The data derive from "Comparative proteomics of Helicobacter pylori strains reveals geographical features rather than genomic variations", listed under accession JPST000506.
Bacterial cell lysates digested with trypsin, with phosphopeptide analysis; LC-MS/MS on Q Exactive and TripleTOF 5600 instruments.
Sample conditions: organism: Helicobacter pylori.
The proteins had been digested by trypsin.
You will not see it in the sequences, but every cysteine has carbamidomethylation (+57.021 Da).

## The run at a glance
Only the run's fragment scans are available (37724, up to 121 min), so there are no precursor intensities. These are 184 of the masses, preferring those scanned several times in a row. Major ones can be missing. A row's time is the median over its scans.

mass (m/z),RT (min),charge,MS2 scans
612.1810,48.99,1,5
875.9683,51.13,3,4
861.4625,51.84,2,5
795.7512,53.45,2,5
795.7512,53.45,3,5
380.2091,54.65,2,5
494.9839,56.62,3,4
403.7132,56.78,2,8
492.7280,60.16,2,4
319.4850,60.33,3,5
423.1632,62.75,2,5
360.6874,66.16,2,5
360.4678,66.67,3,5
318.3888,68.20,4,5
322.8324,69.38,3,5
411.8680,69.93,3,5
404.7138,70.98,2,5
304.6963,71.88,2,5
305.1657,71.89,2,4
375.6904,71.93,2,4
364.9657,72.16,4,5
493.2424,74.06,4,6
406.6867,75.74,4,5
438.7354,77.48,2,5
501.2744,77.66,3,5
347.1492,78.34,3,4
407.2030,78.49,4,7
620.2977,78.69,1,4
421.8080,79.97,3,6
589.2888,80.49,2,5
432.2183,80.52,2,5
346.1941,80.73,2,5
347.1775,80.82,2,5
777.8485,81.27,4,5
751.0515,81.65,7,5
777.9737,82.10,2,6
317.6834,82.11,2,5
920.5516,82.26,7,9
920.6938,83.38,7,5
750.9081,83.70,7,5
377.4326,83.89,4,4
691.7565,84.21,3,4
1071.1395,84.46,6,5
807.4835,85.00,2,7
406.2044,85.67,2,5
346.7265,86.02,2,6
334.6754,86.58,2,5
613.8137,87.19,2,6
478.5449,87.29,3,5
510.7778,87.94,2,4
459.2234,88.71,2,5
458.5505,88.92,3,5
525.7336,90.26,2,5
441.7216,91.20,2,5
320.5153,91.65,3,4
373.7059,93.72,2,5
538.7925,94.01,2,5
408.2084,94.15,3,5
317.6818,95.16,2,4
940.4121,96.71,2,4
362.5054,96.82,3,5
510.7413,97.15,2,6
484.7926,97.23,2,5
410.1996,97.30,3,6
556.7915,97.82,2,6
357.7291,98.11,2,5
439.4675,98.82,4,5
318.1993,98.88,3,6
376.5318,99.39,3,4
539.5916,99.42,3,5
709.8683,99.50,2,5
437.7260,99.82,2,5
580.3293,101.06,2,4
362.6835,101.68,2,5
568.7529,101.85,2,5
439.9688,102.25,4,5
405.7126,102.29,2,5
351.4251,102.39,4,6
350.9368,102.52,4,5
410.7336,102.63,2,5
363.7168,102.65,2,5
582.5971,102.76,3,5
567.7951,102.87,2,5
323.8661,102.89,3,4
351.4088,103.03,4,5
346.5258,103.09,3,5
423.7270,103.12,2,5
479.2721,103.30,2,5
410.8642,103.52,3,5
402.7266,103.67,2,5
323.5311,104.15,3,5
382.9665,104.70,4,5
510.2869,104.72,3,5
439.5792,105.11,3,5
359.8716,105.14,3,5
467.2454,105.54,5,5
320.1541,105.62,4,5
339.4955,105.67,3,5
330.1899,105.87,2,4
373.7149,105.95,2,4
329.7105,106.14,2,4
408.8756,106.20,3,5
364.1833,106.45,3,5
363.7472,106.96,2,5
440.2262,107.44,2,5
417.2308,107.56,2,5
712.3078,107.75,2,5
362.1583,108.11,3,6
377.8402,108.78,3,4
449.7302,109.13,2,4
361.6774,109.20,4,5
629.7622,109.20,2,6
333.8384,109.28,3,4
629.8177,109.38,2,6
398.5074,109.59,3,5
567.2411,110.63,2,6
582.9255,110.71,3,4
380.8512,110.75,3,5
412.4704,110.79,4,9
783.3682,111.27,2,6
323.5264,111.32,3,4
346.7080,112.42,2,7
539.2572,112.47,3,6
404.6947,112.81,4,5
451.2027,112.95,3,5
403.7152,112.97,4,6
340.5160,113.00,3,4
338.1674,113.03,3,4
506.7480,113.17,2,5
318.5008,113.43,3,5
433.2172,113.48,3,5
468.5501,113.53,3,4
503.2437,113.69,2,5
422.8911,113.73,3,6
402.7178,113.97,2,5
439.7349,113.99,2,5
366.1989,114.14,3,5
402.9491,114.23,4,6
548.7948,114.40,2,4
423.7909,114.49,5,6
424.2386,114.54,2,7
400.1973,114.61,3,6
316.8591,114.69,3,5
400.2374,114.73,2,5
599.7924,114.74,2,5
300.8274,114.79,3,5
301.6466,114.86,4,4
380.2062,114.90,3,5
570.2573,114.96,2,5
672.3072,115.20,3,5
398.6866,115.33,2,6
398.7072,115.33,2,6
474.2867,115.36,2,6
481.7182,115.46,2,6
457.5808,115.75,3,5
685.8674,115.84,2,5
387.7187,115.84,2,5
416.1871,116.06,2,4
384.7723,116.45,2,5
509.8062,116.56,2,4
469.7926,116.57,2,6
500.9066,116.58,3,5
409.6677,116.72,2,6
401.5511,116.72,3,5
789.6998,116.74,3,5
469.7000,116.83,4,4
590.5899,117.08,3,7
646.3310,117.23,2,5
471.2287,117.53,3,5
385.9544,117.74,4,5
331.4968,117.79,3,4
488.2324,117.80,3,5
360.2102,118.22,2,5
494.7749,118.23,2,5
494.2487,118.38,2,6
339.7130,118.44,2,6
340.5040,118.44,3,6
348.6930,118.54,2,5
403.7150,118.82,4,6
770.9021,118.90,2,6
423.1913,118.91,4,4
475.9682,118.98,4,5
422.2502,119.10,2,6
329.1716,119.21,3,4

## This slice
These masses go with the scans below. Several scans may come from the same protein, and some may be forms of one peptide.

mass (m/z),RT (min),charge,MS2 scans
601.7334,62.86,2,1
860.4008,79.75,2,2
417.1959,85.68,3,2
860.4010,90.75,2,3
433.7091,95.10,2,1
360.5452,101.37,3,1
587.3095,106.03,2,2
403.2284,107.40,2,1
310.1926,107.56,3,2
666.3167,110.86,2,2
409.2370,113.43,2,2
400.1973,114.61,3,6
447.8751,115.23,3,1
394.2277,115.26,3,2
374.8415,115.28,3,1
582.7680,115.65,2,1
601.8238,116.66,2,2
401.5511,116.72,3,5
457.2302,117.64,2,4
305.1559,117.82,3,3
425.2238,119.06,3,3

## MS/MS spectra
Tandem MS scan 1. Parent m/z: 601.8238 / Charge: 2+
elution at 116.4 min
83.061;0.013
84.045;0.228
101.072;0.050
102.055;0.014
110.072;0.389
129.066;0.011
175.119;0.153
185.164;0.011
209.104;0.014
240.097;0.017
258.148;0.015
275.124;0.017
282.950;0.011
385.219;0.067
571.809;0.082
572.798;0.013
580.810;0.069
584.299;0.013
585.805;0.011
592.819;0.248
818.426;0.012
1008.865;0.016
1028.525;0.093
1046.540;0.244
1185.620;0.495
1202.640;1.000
Marked peaks:
p 1202.64
p-H2O++ 592.82
y8 1046.54
imm E-H2O 84.05
y1 175.12
b8 1028.53
b3 385.22
imm E 102.06
y6 818.43
Assignment: RIDFNRPER 90%
From: Uncharacterized protein (EGV97_07840, A0A1V3BLI8)

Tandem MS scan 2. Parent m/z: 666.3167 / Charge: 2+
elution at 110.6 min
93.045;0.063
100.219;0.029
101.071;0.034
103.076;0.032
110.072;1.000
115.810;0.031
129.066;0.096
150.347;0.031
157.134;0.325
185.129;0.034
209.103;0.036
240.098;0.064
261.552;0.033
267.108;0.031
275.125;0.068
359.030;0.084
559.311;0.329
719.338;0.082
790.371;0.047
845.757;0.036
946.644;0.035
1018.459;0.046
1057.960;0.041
Marked peaks:
y5 559.31
a2 157.13
y6 719.34
y7 790.37
y9 1018.46
b2 185.13
Assignment: ALENNACPSVEK 90%
From: Acetyl-coenzyme A synthetase (acsA, O25686)

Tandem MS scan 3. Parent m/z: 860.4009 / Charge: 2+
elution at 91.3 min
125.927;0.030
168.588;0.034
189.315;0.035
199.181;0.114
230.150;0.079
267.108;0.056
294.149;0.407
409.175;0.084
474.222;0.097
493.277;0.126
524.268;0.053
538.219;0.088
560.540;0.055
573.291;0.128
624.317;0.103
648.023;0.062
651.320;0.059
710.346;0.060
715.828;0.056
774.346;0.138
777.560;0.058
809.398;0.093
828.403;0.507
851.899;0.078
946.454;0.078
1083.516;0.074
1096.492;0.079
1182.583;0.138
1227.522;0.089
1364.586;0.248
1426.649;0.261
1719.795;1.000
Marked peaks:
p 1719.80
p-CH4SO++ 828.40
y2 294.15
b12 1426.65
y11 1364.59
y6 774.35
b10 1182.58
y5-CH4SO 573.29
b4 493.28
a2 199.18
b5 624.32
y4-CH4SO 474.22
b7 809.40
y10 1227.52
y4 538.22
y3 409.18
y9 1096.49
y2-CH4SO 230.15
b8 946.45
b9 1083.52
y6-CH4SO 710.35
internal EH 267.11
Assignment: IIEHMNAHHVEDM[Oxidation]K 99%
From: Heme oxygenase HugZ (hugZ, O25087)

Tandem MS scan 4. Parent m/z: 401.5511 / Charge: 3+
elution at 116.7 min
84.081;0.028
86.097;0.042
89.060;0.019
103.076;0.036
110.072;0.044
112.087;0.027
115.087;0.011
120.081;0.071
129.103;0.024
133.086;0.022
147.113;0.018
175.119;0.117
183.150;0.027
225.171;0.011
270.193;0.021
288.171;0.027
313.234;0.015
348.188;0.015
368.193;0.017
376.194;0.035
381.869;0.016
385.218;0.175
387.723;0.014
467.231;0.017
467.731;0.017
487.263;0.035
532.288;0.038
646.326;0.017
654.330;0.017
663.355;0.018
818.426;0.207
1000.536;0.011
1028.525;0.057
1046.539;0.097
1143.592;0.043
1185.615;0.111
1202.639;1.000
The same neutral mass as scan 1, in a different charge state and at about the same time. Recurring here: that scan's b3, b8, y1, y6 and y8.
Marked peaks:
p 1202.64
y6 818.43
b3 385.22
y1 175.12
y8 1046.54
imm F 120.08
b8 1028.53
imm L/I 86.10
b4 532.29
imm R-NH3 112.09
b2 270.19
y5-NH3 654.33
b5 646.33
b3-NH3 368.19
y7++ M+1 467.73
y7++ 467.23
a8 1000.54
Assignment: RIDFNRPER 99%
From: Uncharacterized protein (EGV97_07840, A0A1V3BLI8)

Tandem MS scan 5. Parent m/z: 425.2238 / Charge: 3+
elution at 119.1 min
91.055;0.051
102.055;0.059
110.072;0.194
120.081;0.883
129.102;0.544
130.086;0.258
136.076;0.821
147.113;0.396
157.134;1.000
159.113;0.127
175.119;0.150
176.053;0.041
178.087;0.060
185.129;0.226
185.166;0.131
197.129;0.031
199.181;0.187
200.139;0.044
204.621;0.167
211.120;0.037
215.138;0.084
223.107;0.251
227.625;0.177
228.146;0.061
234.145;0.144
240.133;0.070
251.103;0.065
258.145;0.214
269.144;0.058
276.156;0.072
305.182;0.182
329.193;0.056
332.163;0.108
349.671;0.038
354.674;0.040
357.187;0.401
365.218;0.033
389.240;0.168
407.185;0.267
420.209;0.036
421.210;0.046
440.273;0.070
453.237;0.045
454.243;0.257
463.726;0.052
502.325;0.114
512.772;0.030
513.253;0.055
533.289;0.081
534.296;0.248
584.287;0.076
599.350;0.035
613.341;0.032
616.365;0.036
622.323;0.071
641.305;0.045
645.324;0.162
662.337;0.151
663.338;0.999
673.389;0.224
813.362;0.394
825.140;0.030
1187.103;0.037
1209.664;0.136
Marked peaks:
y1-H2O 129.10
b3 357.19
y1 147.11
y1-NH3 130.09
b4 454.24
y6 673.39
y2-H2O 258.15
b4++ 227.63
y3 389.24
y4 502.33
y2 276.16
b2 228.15
imm E 102.06
a3 329.19
b2-NH3 211.12
y5 616.37
Assignment: AREPM[Oxidation]GNLLEK 99%
From: Ketol-acid reductoisomerase (NADP(+)) (ilvC, A0ABD7CBF9)

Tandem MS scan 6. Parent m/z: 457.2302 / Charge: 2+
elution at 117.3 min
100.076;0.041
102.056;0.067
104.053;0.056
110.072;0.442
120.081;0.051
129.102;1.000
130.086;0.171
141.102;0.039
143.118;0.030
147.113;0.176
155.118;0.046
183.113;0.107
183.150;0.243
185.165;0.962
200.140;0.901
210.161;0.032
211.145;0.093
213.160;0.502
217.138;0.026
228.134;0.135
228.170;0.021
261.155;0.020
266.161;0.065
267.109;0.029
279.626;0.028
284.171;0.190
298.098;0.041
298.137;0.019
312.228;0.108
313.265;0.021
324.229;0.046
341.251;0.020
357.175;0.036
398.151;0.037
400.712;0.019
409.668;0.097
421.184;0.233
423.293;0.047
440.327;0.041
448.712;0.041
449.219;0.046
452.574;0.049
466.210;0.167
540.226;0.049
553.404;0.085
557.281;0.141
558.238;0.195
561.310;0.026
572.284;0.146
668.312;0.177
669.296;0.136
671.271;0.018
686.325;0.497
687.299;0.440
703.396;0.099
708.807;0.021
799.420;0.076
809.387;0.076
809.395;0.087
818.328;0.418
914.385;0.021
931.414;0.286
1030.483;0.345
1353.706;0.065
Marked peaks:
y1-H2O 129.10
a2 200.14
y5 686.33
imm H 110.07
y2 284.17
y5-H2O 668.31
y1 147.11
y1-NH3 130.09
y4 557.28
y5-NH3 669.30
b2 228.13
imm E 102.06
y2-H2O 266.16
p-NH3++ 448.71
b3 357.18
Assignment: NLESWHK 85%
From: 5'-nucleotidase SurE (surE, A0AAE7P4F1)

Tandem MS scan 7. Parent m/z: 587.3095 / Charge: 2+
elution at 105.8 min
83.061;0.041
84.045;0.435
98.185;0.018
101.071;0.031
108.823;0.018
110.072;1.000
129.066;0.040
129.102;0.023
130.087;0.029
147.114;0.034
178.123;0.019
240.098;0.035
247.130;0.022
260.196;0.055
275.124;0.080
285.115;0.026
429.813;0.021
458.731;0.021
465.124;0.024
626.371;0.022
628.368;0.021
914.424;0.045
Marked peaks:
imm E-H2O 84.05
y2 260.20
b9 914.42
y1 147.11
a1 101.07
y1-NH3 130.09
y1-H2O 129.10
Assignment: QLVESDANGLK 55%

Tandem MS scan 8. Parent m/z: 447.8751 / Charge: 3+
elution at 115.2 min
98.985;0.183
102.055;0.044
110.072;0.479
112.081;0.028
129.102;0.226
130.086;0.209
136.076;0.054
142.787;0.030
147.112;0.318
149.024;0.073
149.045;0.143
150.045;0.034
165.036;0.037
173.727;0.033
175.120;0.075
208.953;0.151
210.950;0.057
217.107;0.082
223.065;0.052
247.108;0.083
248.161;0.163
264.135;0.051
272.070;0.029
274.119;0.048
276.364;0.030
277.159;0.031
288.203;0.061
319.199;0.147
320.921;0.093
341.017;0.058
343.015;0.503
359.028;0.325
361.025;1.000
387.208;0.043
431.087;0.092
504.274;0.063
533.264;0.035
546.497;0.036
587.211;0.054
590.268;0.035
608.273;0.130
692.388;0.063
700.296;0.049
Marked peaks:
y1 147.11
y1-H2O 129.10
y1-NH3 130.09
y2 248.16
y3 319.20
y5 608.27
imm Y 136.08
a2 264.14
b2-H2O 274.12
imm E 102.06
b3-H2O 387.21
y5-H2O 590.27
Assignment: QYLNTNECATK 90%
From: TonB-dependent receptor family protein (F7218_02790, A0A7K1NZE2)

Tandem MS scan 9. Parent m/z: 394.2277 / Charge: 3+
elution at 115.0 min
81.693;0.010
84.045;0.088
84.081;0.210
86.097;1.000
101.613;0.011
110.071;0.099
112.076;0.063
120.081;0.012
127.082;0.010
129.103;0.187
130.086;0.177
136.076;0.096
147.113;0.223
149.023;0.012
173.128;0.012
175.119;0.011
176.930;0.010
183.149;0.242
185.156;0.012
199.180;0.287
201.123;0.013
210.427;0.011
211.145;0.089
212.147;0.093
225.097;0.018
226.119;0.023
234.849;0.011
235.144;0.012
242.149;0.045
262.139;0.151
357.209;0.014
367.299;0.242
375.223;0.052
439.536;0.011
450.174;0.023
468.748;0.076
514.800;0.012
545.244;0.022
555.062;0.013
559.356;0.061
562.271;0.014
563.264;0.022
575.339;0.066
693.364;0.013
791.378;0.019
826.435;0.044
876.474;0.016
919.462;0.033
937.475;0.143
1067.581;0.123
Marked peaks:
imm L/I 86.10
a2 199.18
y1 147.11
imm K-NH3 84.08
y1-H2O 129.10
y1-NH3 130.09
y2 262.14
y8-NH3 937.48
y9 1067.58
imm H 110.07
imm Q-NH3 84.05
y8-H2O++ 468.75
y5 575.34
y3 375.22
internal IQ 242.15
y7 826.44
internal HS 225.10
y3-H2O 357.21
internal SI 201.12
b6 693.36
internal SI-CO 173.13
Assignment: IIQNHSIIDK 99%
From: Type IV secretion system protein CagE (cagE, Q48252)

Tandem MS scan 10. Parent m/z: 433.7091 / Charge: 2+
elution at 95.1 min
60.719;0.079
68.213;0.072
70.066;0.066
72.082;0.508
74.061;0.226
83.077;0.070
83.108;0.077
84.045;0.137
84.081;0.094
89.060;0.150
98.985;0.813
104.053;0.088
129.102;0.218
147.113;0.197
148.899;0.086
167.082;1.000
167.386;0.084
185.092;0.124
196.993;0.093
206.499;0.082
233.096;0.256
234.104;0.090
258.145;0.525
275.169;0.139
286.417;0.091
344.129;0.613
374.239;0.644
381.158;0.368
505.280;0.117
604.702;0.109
Marked peaks:
y3 374.24
b3-H2O 344.13
y2-NH3 258.15
imm V 72.08
a2 233.10
imm T 74.06
y1-H2O 129.10
y1 147.11
y2 275.17
imm E-H2O 84.05
y4 505.28
imm K-NH3 84.08
imm M 104.05
Assignment: EMTMVQK 85%
From: Nitrogen fixation protein NifU (C2842_01155, A0AAC8MZG5)

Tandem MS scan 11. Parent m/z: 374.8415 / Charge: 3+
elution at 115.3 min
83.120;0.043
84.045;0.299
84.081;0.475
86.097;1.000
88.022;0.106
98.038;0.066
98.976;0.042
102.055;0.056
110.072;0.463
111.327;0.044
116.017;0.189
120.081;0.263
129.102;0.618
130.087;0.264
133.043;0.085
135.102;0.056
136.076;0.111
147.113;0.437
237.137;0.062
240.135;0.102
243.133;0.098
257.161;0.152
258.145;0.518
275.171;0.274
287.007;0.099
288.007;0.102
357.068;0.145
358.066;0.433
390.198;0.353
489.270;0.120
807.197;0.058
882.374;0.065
Marked peaks:
imm L/I 86.10
y1-H2O 129.10
b3 258.15
imm K-NH3 84.08
y1 147.11
y3 390.20
imm E-H2O 84.05
y2 275.17
y1-NH3 130.09
y2-H2O 257.16
y4 489.27
b3-H2O 240.14
internal LE 243.13
imm C(cam) 133.04
imm E 102.06
Assignment: GSLESCVDQK 99%
From: Sodium:calcium antiporter (HGK51_00605, A0ABD7CBC3)

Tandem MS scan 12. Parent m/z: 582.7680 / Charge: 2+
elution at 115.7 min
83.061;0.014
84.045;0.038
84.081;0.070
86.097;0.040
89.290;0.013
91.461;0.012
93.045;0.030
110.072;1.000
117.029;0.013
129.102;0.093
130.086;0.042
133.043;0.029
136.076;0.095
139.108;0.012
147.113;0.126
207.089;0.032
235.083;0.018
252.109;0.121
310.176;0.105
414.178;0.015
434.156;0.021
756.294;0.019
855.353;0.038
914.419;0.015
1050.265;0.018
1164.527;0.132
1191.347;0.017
Marked peaks:
imm H 110.07
p 1164.53
y1 147.11
b2 252.11
y2 310.18
imm Y 136.08
y1-H2O 129.10
imm K-NH3 84.08
y1-NH3 130.09
imm L/I 86.10
b7 855.35
imm C(cam) 133.04
internal CLC 434.16
b6 756.29
b2-NH3 235.08
Assignment: HNACLCVYK 98%
From: Peptidyl-tRNA hydrolase (pth, A0AB73QK25)

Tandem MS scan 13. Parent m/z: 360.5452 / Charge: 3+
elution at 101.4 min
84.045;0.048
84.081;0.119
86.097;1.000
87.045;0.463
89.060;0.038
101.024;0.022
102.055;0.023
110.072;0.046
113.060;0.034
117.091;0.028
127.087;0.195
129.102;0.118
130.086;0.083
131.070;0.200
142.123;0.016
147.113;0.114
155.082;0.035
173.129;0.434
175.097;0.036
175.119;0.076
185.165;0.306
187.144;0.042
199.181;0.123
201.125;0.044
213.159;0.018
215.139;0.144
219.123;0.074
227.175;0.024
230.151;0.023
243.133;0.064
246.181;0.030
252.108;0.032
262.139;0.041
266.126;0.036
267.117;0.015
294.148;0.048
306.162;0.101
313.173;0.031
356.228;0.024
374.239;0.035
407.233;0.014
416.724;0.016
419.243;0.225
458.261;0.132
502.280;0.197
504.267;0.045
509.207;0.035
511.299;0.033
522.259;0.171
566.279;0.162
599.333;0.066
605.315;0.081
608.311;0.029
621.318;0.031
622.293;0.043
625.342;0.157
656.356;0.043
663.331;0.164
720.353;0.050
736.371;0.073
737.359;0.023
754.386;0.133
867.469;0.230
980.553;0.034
Marked peaks:
imm L/I 86.10
a2 185.17
y7 867.47
y5 625.34
y6 754.39
b8-H2O++ 458.26
imm K-NH3 84.08
y1-H2O 129.10
y1 147.11
y1-NH3 130.09
y6-H2O 736.37
imm E-H2O 84.05
imm H 110.07
y3 374.24
internal ENHQ 509.21
y8 980.55
y4 511.30
y5++ 313.17
y2 246.18
y5-NH3 608.31
y3-H2O 356.23
imm E 102.06
y6-NH3 737.36
b2 213.16
Assignment: VILENHQVK 85%; else IVLENHQVK 10%
Different peptides fit this precursor.
From: UDP-N-acetylglucosamine diphosphorylase/glucosamine-1-phosphate N-acetyltransferase (B0X69_03525, A0A4Y4X042)

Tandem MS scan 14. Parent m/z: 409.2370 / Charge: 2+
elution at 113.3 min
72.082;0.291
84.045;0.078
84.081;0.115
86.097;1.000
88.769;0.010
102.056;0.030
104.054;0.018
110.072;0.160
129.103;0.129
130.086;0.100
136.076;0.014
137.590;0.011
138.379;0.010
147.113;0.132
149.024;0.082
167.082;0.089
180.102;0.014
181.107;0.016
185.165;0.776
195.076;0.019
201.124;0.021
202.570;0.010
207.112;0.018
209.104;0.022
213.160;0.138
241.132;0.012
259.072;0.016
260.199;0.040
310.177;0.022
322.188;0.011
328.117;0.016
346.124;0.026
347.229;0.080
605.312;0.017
Marked peaks:
imm L/I 86.10
a2 185.17
imm V 72.08
b2 213.16
y1 147.11
y1-H2O 129.10
imm K-NH3 84.08
y1-NH3 130.09
y3 347.23
imm E-H2O 84.05
y2 260.20
imm E 102.06
internal EES 346.12
internal SL 201.12
y5 605.31
internal EES-H2O 328.12
Assignment: LVEESLK 30%
From: ATP-dependent protease subunit HslV (hslV, O25253), if the peptide is right

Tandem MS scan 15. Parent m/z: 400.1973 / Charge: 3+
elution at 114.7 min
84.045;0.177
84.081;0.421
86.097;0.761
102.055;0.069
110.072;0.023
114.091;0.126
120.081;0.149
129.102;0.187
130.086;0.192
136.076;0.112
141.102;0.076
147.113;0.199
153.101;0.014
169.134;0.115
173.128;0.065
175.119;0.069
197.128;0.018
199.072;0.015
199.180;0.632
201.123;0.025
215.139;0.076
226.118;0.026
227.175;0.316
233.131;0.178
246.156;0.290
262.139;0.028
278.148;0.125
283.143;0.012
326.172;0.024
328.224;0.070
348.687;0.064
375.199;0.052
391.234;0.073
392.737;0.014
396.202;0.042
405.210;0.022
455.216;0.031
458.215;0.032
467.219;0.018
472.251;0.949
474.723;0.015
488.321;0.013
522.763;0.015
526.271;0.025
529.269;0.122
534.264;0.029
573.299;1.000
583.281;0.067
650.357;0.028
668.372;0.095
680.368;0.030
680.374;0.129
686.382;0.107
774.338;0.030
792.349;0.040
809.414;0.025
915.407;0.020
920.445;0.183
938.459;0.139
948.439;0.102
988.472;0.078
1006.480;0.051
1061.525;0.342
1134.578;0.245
Marked peaks:
imm L/I 86.10
imm K-NH3 84.08
y1 147.11
y1-NH3 130.09
y1-H2O 129.10
y7-H2O 920.45
a2 233.13
imm E-H2O 84.05
y7 938.46
y5 680.37
imm Y 136.08
b8-CH4SO 988.47
imm E 102.06
y6-H2O++ 396.20
b4-CH4SO 455.22
internal YRVD 534.26
y2 262.14
y8++ 526.27
y6 809.41
b3-CH4SO 326.17
y6++ 405.21
b2-CH4SO 197.13
Assignment: M[Oxidation]IEEYRVDK 99%
From: Acetyl-coenzyme A synthetase (acsA, O25686)

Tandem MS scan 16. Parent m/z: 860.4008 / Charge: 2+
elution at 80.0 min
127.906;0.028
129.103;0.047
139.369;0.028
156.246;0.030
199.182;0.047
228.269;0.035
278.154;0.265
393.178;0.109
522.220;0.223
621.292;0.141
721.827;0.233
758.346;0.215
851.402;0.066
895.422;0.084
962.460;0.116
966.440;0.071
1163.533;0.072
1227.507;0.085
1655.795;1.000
Marked peaks:
y2 278.15
b12++ 721.83
y4 522.22
y6 758.35
y5 621.29
b8 962.46
y3 393.18
y10 1227.51
y7 895.42
y8 966.44
p-H2O++ 851.40
a2 199.18
y1-H2O 129.10
Assignment: IIEHM[Oxidation]NAHHVEDMK 99%
From: Heme oxygenase HugZ (hugZ, O25087)

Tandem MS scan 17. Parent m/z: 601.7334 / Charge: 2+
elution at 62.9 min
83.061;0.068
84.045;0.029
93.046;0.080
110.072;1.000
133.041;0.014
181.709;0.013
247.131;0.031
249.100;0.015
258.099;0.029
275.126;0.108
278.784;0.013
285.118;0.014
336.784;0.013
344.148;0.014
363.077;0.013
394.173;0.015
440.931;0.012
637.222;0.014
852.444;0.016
Marked peaks: none
Assignment: no reliable match

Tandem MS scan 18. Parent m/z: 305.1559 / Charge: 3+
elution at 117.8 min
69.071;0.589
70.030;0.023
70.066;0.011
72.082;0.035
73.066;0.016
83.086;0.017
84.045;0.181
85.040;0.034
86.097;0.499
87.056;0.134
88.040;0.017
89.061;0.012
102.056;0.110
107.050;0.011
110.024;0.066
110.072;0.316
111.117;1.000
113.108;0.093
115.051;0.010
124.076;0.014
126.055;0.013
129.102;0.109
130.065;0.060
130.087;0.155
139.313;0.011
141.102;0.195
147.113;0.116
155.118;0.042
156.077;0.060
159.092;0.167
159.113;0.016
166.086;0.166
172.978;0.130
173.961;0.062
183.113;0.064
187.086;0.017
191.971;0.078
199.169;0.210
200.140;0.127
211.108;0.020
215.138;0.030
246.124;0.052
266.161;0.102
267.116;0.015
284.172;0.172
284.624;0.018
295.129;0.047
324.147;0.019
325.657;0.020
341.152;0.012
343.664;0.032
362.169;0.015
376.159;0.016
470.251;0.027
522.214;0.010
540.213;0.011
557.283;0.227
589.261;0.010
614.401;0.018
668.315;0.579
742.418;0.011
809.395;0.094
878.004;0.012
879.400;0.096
Same neutral mass as scan 6, in a different charge state. Shared peaks include that scan's y1, y2 and y4.
Marked peaks:
y5-H2O 668.32
imm L/I 86.10
imm H 110.07
y4 557.28
imm E-H2O 84.05
y2 284.17
imm W 159.09
y1-NH3 130.09
a1 87.06
a2 200.14
y1 147.11
imm E 102.06
y1-H2O 129.10
y2-H2O 266.16
y5++ 343.66
y3 470.25
b2-NH3 211.11
Assignment: NLESWHK 95%
From: 5'-nucleotidase SurE (surE, A0AAE7P4F1)

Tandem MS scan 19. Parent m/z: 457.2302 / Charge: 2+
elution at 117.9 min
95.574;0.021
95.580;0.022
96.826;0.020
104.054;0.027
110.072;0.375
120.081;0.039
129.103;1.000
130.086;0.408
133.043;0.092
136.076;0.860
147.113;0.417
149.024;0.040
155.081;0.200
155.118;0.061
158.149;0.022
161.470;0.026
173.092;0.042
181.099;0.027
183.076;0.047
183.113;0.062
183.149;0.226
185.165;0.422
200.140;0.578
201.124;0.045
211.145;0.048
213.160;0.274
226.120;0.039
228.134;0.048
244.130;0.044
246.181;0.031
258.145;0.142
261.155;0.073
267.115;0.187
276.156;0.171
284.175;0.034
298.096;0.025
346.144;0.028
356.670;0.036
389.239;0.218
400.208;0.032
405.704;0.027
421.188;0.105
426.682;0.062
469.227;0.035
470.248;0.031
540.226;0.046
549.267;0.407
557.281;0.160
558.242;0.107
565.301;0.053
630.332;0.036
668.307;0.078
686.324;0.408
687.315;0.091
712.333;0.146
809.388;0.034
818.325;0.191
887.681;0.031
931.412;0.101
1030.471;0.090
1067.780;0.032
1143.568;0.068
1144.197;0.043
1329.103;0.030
The same precursor as scan 6. Recurring here: that scan's b2, y1, y2, y4 and y5.
Marked peaks:
y1-H2O 129.10
a2 200.14
y1 147.11
y1-NH3 130.09
y5 686.32
imm H 110.07
y4 557.28
y5-H2O 668.31
b2 228.13
y2 284.18
y6++ 400.21
y3 470.25
Assignment: NLESWHK 95%
From: 5'-nucleotidase SurE (surE, A0AAE7P4F1)

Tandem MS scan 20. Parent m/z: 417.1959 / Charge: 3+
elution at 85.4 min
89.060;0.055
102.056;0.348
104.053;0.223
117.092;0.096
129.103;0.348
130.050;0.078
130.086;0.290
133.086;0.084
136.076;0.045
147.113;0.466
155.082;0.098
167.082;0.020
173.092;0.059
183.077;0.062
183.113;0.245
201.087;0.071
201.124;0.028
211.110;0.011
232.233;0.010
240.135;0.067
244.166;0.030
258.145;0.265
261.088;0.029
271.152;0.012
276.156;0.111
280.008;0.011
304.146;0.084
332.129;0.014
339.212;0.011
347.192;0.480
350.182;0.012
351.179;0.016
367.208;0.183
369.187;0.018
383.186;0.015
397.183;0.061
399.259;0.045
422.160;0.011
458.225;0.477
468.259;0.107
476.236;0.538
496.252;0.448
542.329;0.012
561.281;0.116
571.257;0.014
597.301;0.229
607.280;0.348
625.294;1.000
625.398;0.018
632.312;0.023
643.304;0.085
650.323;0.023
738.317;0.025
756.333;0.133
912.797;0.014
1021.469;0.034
Marked peaks:
b5-H2O 625.29
y4 476.24
y3 347.19
y4-H2O 458.23
y1 147.11
b4-H2O 496.25
y5 607.28
y1-H2O 129.10
a1 102.06
y1-NH3 130.09
y2-H2O 258.15
imm M 104.05
b3-H2O 367.21
b6-H2O 756.33
y2 276.16
b5 643.30
y5++ 304.15
internal EA 201.09
internal EA-H2O 183.08
internal EA-CO 173.09
y8 1021.47
a2 201.12
internal MEA 332.13
b2-H2O 211.11
Assignment: EVREEMEAEK 99%
From: Nitrogen fixation protein NifU (C2842_01155, A0AAC8MZG5)

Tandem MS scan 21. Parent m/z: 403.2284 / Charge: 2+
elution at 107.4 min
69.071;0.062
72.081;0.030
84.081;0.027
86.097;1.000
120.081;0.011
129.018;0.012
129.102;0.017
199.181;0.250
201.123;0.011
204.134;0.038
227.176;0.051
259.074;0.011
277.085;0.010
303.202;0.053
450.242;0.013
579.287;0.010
Marked peaks:
imm L/I 86.10
a2 199.18
y3 303.20
b2 227.18
imm V 72.08
imm K-NH3 84.08
y1-H2O 129.10
y4 450.24
internal EM[Oxidation]-H2O 259.07
internal EM[Oxidation] 277.09
y5 579.29
Assignment: ILEM[Oxidation]GVK 95%
From: DNA topoisomerase (A0A3G1LY85)

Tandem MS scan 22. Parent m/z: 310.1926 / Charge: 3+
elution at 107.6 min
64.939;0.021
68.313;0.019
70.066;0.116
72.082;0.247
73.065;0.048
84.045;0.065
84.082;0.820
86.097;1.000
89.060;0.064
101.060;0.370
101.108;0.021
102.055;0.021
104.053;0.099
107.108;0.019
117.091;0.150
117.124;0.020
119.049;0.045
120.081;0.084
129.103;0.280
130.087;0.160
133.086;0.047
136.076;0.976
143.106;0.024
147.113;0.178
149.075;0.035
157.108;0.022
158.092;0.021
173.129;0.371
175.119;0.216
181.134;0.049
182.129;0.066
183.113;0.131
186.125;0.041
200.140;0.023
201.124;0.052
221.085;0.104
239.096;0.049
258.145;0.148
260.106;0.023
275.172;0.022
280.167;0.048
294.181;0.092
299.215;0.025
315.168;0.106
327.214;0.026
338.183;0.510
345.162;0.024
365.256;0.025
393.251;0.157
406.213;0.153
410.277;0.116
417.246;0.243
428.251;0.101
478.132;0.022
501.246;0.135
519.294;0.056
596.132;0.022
Marked peaks:
imm L/I 86.10
imm K-NH3 84.08
y1-H2O 129.10
y1 147.11
y1-NH3 130.09
b4-NH3 393.25
y3 406.21
y2-NH3 258.15
b2-NH3 183.11
imm P 70.07
b4 410.28
imm M 104.05
b2-H2O 182.13
imm Q-NH3 84.05
y4 519.29
b3-NH3 280.17
b2 200.14
y2 275.17
a1 101.11
Assignment: KAPLLMQK 98%
From: UDP-4-amino-4,6-dideoxy-N-acetyl-beta-L-altrosamine transaminase (pseC, A0A7K1P253)

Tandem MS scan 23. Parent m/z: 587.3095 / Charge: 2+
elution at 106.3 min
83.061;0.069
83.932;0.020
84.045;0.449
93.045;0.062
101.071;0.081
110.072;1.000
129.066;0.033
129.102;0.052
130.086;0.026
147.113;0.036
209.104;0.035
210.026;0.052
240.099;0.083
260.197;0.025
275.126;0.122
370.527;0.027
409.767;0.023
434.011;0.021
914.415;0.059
Marked peaks:
imm E-H2O 84.05
a1 101.07
b9 914.42
y1-H2O 129.10
y1 147.11
y1-NH3 130.09
y2 260.20
Assignment: QLVESDANGLK 60%

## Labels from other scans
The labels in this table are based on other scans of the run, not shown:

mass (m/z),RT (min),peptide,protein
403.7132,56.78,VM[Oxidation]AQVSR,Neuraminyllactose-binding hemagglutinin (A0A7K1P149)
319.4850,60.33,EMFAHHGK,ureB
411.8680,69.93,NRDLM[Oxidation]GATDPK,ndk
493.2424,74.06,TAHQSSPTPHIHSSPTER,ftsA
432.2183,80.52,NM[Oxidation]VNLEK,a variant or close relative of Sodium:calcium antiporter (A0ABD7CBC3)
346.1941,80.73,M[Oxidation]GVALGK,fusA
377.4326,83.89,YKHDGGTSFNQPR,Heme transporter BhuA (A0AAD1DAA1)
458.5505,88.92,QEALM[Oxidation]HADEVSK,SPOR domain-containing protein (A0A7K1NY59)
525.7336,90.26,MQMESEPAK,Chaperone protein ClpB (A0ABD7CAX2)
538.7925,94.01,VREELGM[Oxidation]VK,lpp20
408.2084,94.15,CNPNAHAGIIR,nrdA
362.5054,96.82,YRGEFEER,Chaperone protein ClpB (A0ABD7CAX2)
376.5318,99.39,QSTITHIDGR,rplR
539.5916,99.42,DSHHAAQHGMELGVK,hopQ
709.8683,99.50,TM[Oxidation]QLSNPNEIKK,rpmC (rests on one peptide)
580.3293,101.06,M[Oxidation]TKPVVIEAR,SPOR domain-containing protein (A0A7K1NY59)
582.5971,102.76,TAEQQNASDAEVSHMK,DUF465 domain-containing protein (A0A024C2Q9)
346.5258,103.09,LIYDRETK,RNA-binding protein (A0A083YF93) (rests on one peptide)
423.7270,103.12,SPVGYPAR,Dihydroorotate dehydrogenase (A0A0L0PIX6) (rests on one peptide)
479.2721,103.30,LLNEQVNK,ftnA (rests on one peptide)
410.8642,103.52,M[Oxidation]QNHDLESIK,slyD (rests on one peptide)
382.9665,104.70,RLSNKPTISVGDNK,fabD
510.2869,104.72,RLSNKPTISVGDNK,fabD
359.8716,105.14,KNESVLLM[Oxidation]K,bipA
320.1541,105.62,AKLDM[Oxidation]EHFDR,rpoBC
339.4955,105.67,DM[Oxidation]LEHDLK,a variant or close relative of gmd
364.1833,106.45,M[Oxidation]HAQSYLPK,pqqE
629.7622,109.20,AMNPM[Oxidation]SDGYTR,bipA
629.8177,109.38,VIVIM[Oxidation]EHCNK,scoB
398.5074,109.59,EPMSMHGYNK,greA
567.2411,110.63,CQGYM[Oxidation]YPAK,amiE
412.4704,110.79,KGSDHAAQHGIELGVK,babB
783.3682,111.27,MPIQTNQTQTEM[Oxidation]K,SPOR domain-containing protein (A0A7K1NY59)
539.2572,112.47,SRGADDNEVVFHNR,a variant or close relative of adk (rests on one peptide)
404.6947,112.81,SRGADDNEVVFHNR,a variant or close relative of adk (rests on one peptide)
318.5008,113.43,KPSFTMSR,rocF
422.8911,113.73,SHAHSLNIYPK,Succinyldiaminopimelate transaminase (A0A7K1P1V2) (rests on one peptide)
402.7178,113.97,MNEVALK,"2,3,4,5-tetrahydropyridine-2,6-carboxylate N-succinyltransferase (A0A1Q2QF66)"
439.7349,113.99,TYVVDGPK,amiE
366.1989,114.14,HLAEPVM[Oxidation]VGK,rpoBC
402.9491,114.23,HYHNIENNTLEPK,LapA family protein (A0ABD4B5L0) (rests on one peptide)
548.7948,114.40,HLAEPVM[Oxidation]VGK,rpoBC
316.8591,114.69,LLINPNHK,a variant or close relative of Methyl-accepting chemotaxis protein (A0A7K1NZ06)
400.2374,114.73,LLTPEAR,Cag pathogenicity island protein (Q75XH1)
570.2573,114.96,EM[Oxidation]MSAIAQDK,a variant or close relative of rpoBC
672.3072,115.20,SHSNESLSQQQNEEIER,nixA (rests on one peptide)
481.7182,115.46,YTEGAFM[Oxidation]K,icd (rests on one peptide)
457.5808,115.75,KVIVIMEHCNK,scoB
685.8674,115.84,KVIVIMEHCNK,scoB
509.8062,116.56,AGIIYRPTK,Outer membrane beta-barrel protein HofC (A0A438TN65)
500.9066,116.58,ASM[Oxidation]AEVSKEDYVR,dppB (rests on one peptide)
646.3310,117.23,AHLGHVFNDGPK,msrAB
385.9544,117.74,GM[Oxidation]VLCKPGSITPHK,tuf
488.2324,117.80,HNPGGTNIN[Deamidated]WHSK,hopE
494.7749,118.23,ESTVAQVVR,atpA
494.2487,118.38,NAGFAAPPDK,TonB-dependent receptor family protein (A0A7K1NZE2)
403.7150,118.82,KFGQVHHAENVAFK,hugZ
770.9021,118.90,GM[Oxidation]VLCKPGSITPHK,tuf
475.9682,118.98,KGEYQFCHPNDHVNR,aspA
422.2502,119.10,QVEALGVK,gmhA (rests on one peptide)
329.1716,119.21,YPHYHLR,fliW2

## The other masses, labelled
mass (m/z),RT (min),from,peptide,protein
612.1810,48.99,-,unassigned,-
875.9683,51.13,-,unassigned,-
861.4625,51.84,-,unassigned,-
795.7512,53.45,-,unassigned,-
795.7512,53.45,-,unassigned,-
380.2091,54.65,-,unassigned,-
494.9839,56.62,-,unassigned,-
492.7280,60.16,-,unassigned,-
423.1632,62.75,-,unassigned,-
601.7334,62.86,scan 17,unassigned,-
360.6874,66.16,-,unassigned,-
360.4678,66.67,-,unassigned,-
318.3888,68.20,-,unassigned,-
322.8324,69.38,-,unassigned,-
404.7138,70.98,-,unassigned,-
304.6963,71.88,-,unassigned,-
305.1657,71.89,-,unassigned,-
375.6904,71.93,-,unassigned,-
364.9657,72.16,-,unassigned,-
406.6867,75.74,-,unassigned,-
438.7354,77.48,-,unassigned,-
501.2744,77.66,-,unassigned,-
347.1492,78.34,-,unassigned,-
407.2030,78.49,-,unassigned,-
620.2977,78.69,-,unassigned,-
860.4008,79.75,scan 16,IIEHM[Oxidation]NAHHVEDMK,hugZ
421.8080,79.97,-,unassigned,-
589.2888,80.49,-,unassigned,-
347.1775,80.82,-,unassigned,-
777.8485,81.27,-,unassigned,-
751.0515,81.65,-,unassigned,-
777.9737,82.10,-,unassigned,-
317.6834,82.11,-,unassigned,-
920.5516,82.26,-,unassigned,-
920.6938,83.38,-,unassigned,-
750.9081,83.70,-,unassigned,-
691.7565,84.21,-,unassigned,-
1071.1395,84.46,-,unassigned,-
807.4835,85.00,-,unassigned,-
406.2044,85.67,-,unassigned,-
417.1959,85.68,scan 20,EVREEMEAEK,Nitrogen fixation protein NifU (A0AAC8MZG5)
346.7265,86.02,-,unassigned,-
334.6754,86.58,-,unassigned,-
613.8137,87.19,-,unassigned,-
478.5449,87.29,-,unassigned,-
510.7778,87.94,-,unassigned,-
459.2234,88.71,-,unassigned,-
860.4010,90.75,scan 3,IIEHMNAHHVEDM[Oxidation]K,hugZ
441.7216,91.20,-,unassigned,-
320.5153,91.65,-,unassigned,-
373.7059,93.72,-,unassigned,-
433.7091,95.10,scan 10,EMTMVQK,Nitrogen fixation protein NifU (A0AAC8MZG5)
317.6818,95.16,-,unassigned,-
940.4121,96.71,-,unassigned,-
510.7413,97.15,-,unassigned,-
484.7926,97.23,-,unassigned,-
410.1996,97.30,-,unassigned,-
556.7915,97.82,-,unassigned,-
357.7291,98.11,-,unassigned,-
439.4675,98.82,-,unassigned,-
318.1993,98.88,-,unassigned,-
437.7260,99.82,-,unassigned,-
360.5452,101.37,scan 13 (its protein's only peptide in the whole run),VILENHQVK,UDP-N-acetylglucosamine diphosphorylase/glucosamine-1-phosphate N-acetyltransferase (A0A4Y4X042) (rests on one peptide)
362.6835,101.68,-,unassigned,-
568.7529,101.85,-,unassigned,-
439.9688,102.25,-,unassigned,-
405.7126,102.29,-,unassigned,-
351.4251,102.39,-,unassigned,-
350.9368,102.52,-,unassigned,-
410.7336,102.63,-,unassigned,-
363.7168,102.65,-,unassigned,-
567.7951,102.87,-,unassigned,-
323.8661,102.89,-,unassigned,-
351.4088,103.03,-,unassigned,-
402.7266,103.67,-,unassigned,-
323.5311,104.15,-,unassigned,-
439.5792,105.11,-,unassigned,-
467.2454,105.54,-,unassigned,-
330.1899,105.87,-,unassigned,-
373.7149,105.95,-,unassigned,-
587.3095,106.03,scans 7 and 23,QLVESDANGLK (uncertain),-
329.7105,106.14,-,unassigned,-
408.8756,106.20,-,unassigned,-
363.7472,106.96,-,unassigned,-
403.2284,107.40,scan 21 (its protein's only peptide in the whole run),ILEM[Oxidation]GVK,DNA topoisomerase (A0A3G1LY85) (rests on one peptide)
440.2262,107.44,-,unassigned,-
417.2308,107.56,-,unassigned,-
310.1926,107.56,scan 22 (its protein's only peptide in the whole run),KAPLLMQK,pseC (rests on one peptide)
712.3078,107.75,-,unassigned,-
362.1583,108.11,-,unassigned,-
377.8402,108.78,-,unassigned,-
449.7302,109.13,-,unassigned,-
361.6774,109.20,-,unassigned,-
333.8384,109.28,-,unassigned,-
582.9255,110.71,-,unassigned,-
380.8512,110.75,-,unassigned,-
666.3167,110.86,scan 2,ALENNACPSVEK,acsA
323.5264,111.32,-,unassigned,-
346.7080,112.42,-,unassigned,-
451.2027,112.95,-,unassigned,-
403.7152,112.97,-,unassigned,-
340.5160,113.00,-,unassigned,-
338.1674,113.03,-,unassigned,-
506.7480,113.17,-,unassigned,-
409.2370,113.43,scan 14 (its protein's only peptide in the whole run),LVEESLK (only a guess),"hslV, if the peptide is right (rests on one peptide)"
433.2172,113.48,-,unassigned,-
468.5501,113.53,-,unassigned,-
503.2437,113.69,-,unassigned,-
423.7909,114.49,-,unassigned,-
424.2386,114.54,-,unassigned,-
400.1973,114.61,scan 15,M[Oxidation]IEEYRVDK,acsA
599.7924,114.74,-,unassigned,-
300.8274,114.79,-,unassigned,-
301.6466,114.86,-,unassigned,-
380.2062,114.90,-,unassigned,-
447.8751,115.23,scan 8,QYLNTNECATK,TonB-dependent receptor family protein (A0A7K1NZE2)
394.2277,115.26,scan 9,IIQNHSIIDK,cagE
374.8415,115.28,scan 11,GSLESCVDQK,Sodium:calcium antiporter (A0ABD7CBC3)
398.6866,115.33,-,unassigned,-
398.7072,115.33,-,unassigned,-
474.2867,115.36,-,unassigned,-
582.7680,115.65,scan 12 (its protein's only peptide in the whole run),HNACLCVYK,pth (rests on one peptide)
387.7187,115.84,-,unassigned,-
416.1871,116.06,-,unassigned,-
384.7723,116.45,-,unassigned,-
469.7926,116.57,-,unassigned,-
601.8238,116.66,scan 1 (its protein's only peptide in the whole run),RIDFNRPER,Uncharacterized protein (A0A1V3BLI8) (rests on one peptide)
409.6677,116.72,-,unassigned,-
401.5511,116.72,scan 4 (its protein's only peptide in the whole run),RIDFNRPER,Uncharacterized protein (A0A1V3BLI8) (rests on one peptide)
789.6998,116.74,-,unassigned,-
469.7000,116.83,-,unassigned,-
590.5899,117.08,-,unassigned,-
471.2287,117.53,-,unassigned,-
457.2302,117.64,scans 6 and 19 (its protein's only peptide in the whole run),NLESWHK,surE (rests on one peptide)
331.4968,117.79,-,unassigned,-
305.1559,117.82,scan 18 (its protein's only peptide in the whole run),NLESWHK,surE (rests on one peptide)
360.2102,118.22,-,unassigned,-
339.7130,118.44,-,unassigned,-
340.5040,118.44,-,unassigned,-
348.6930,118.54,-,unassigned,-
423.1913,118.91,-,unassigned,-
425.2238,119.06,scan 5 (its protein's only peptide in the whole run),AREPM[Oxidation]GNLLEK,ilvC (rests on one peptide)

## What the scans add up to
- Scans 2 and 15: 2 peptides of Acetyl-coenzyme A synthetase (acsA, O25686). These scans cover residues 211-222 and 351-359 of its 662 residues.
- Scans 10 and 20: 2 peptides of Nitrogen fixation protein NifU (C2842_01155, A0AAC8MZG5). These scans cover residues 218-227 and 244-250 of its 326 residues.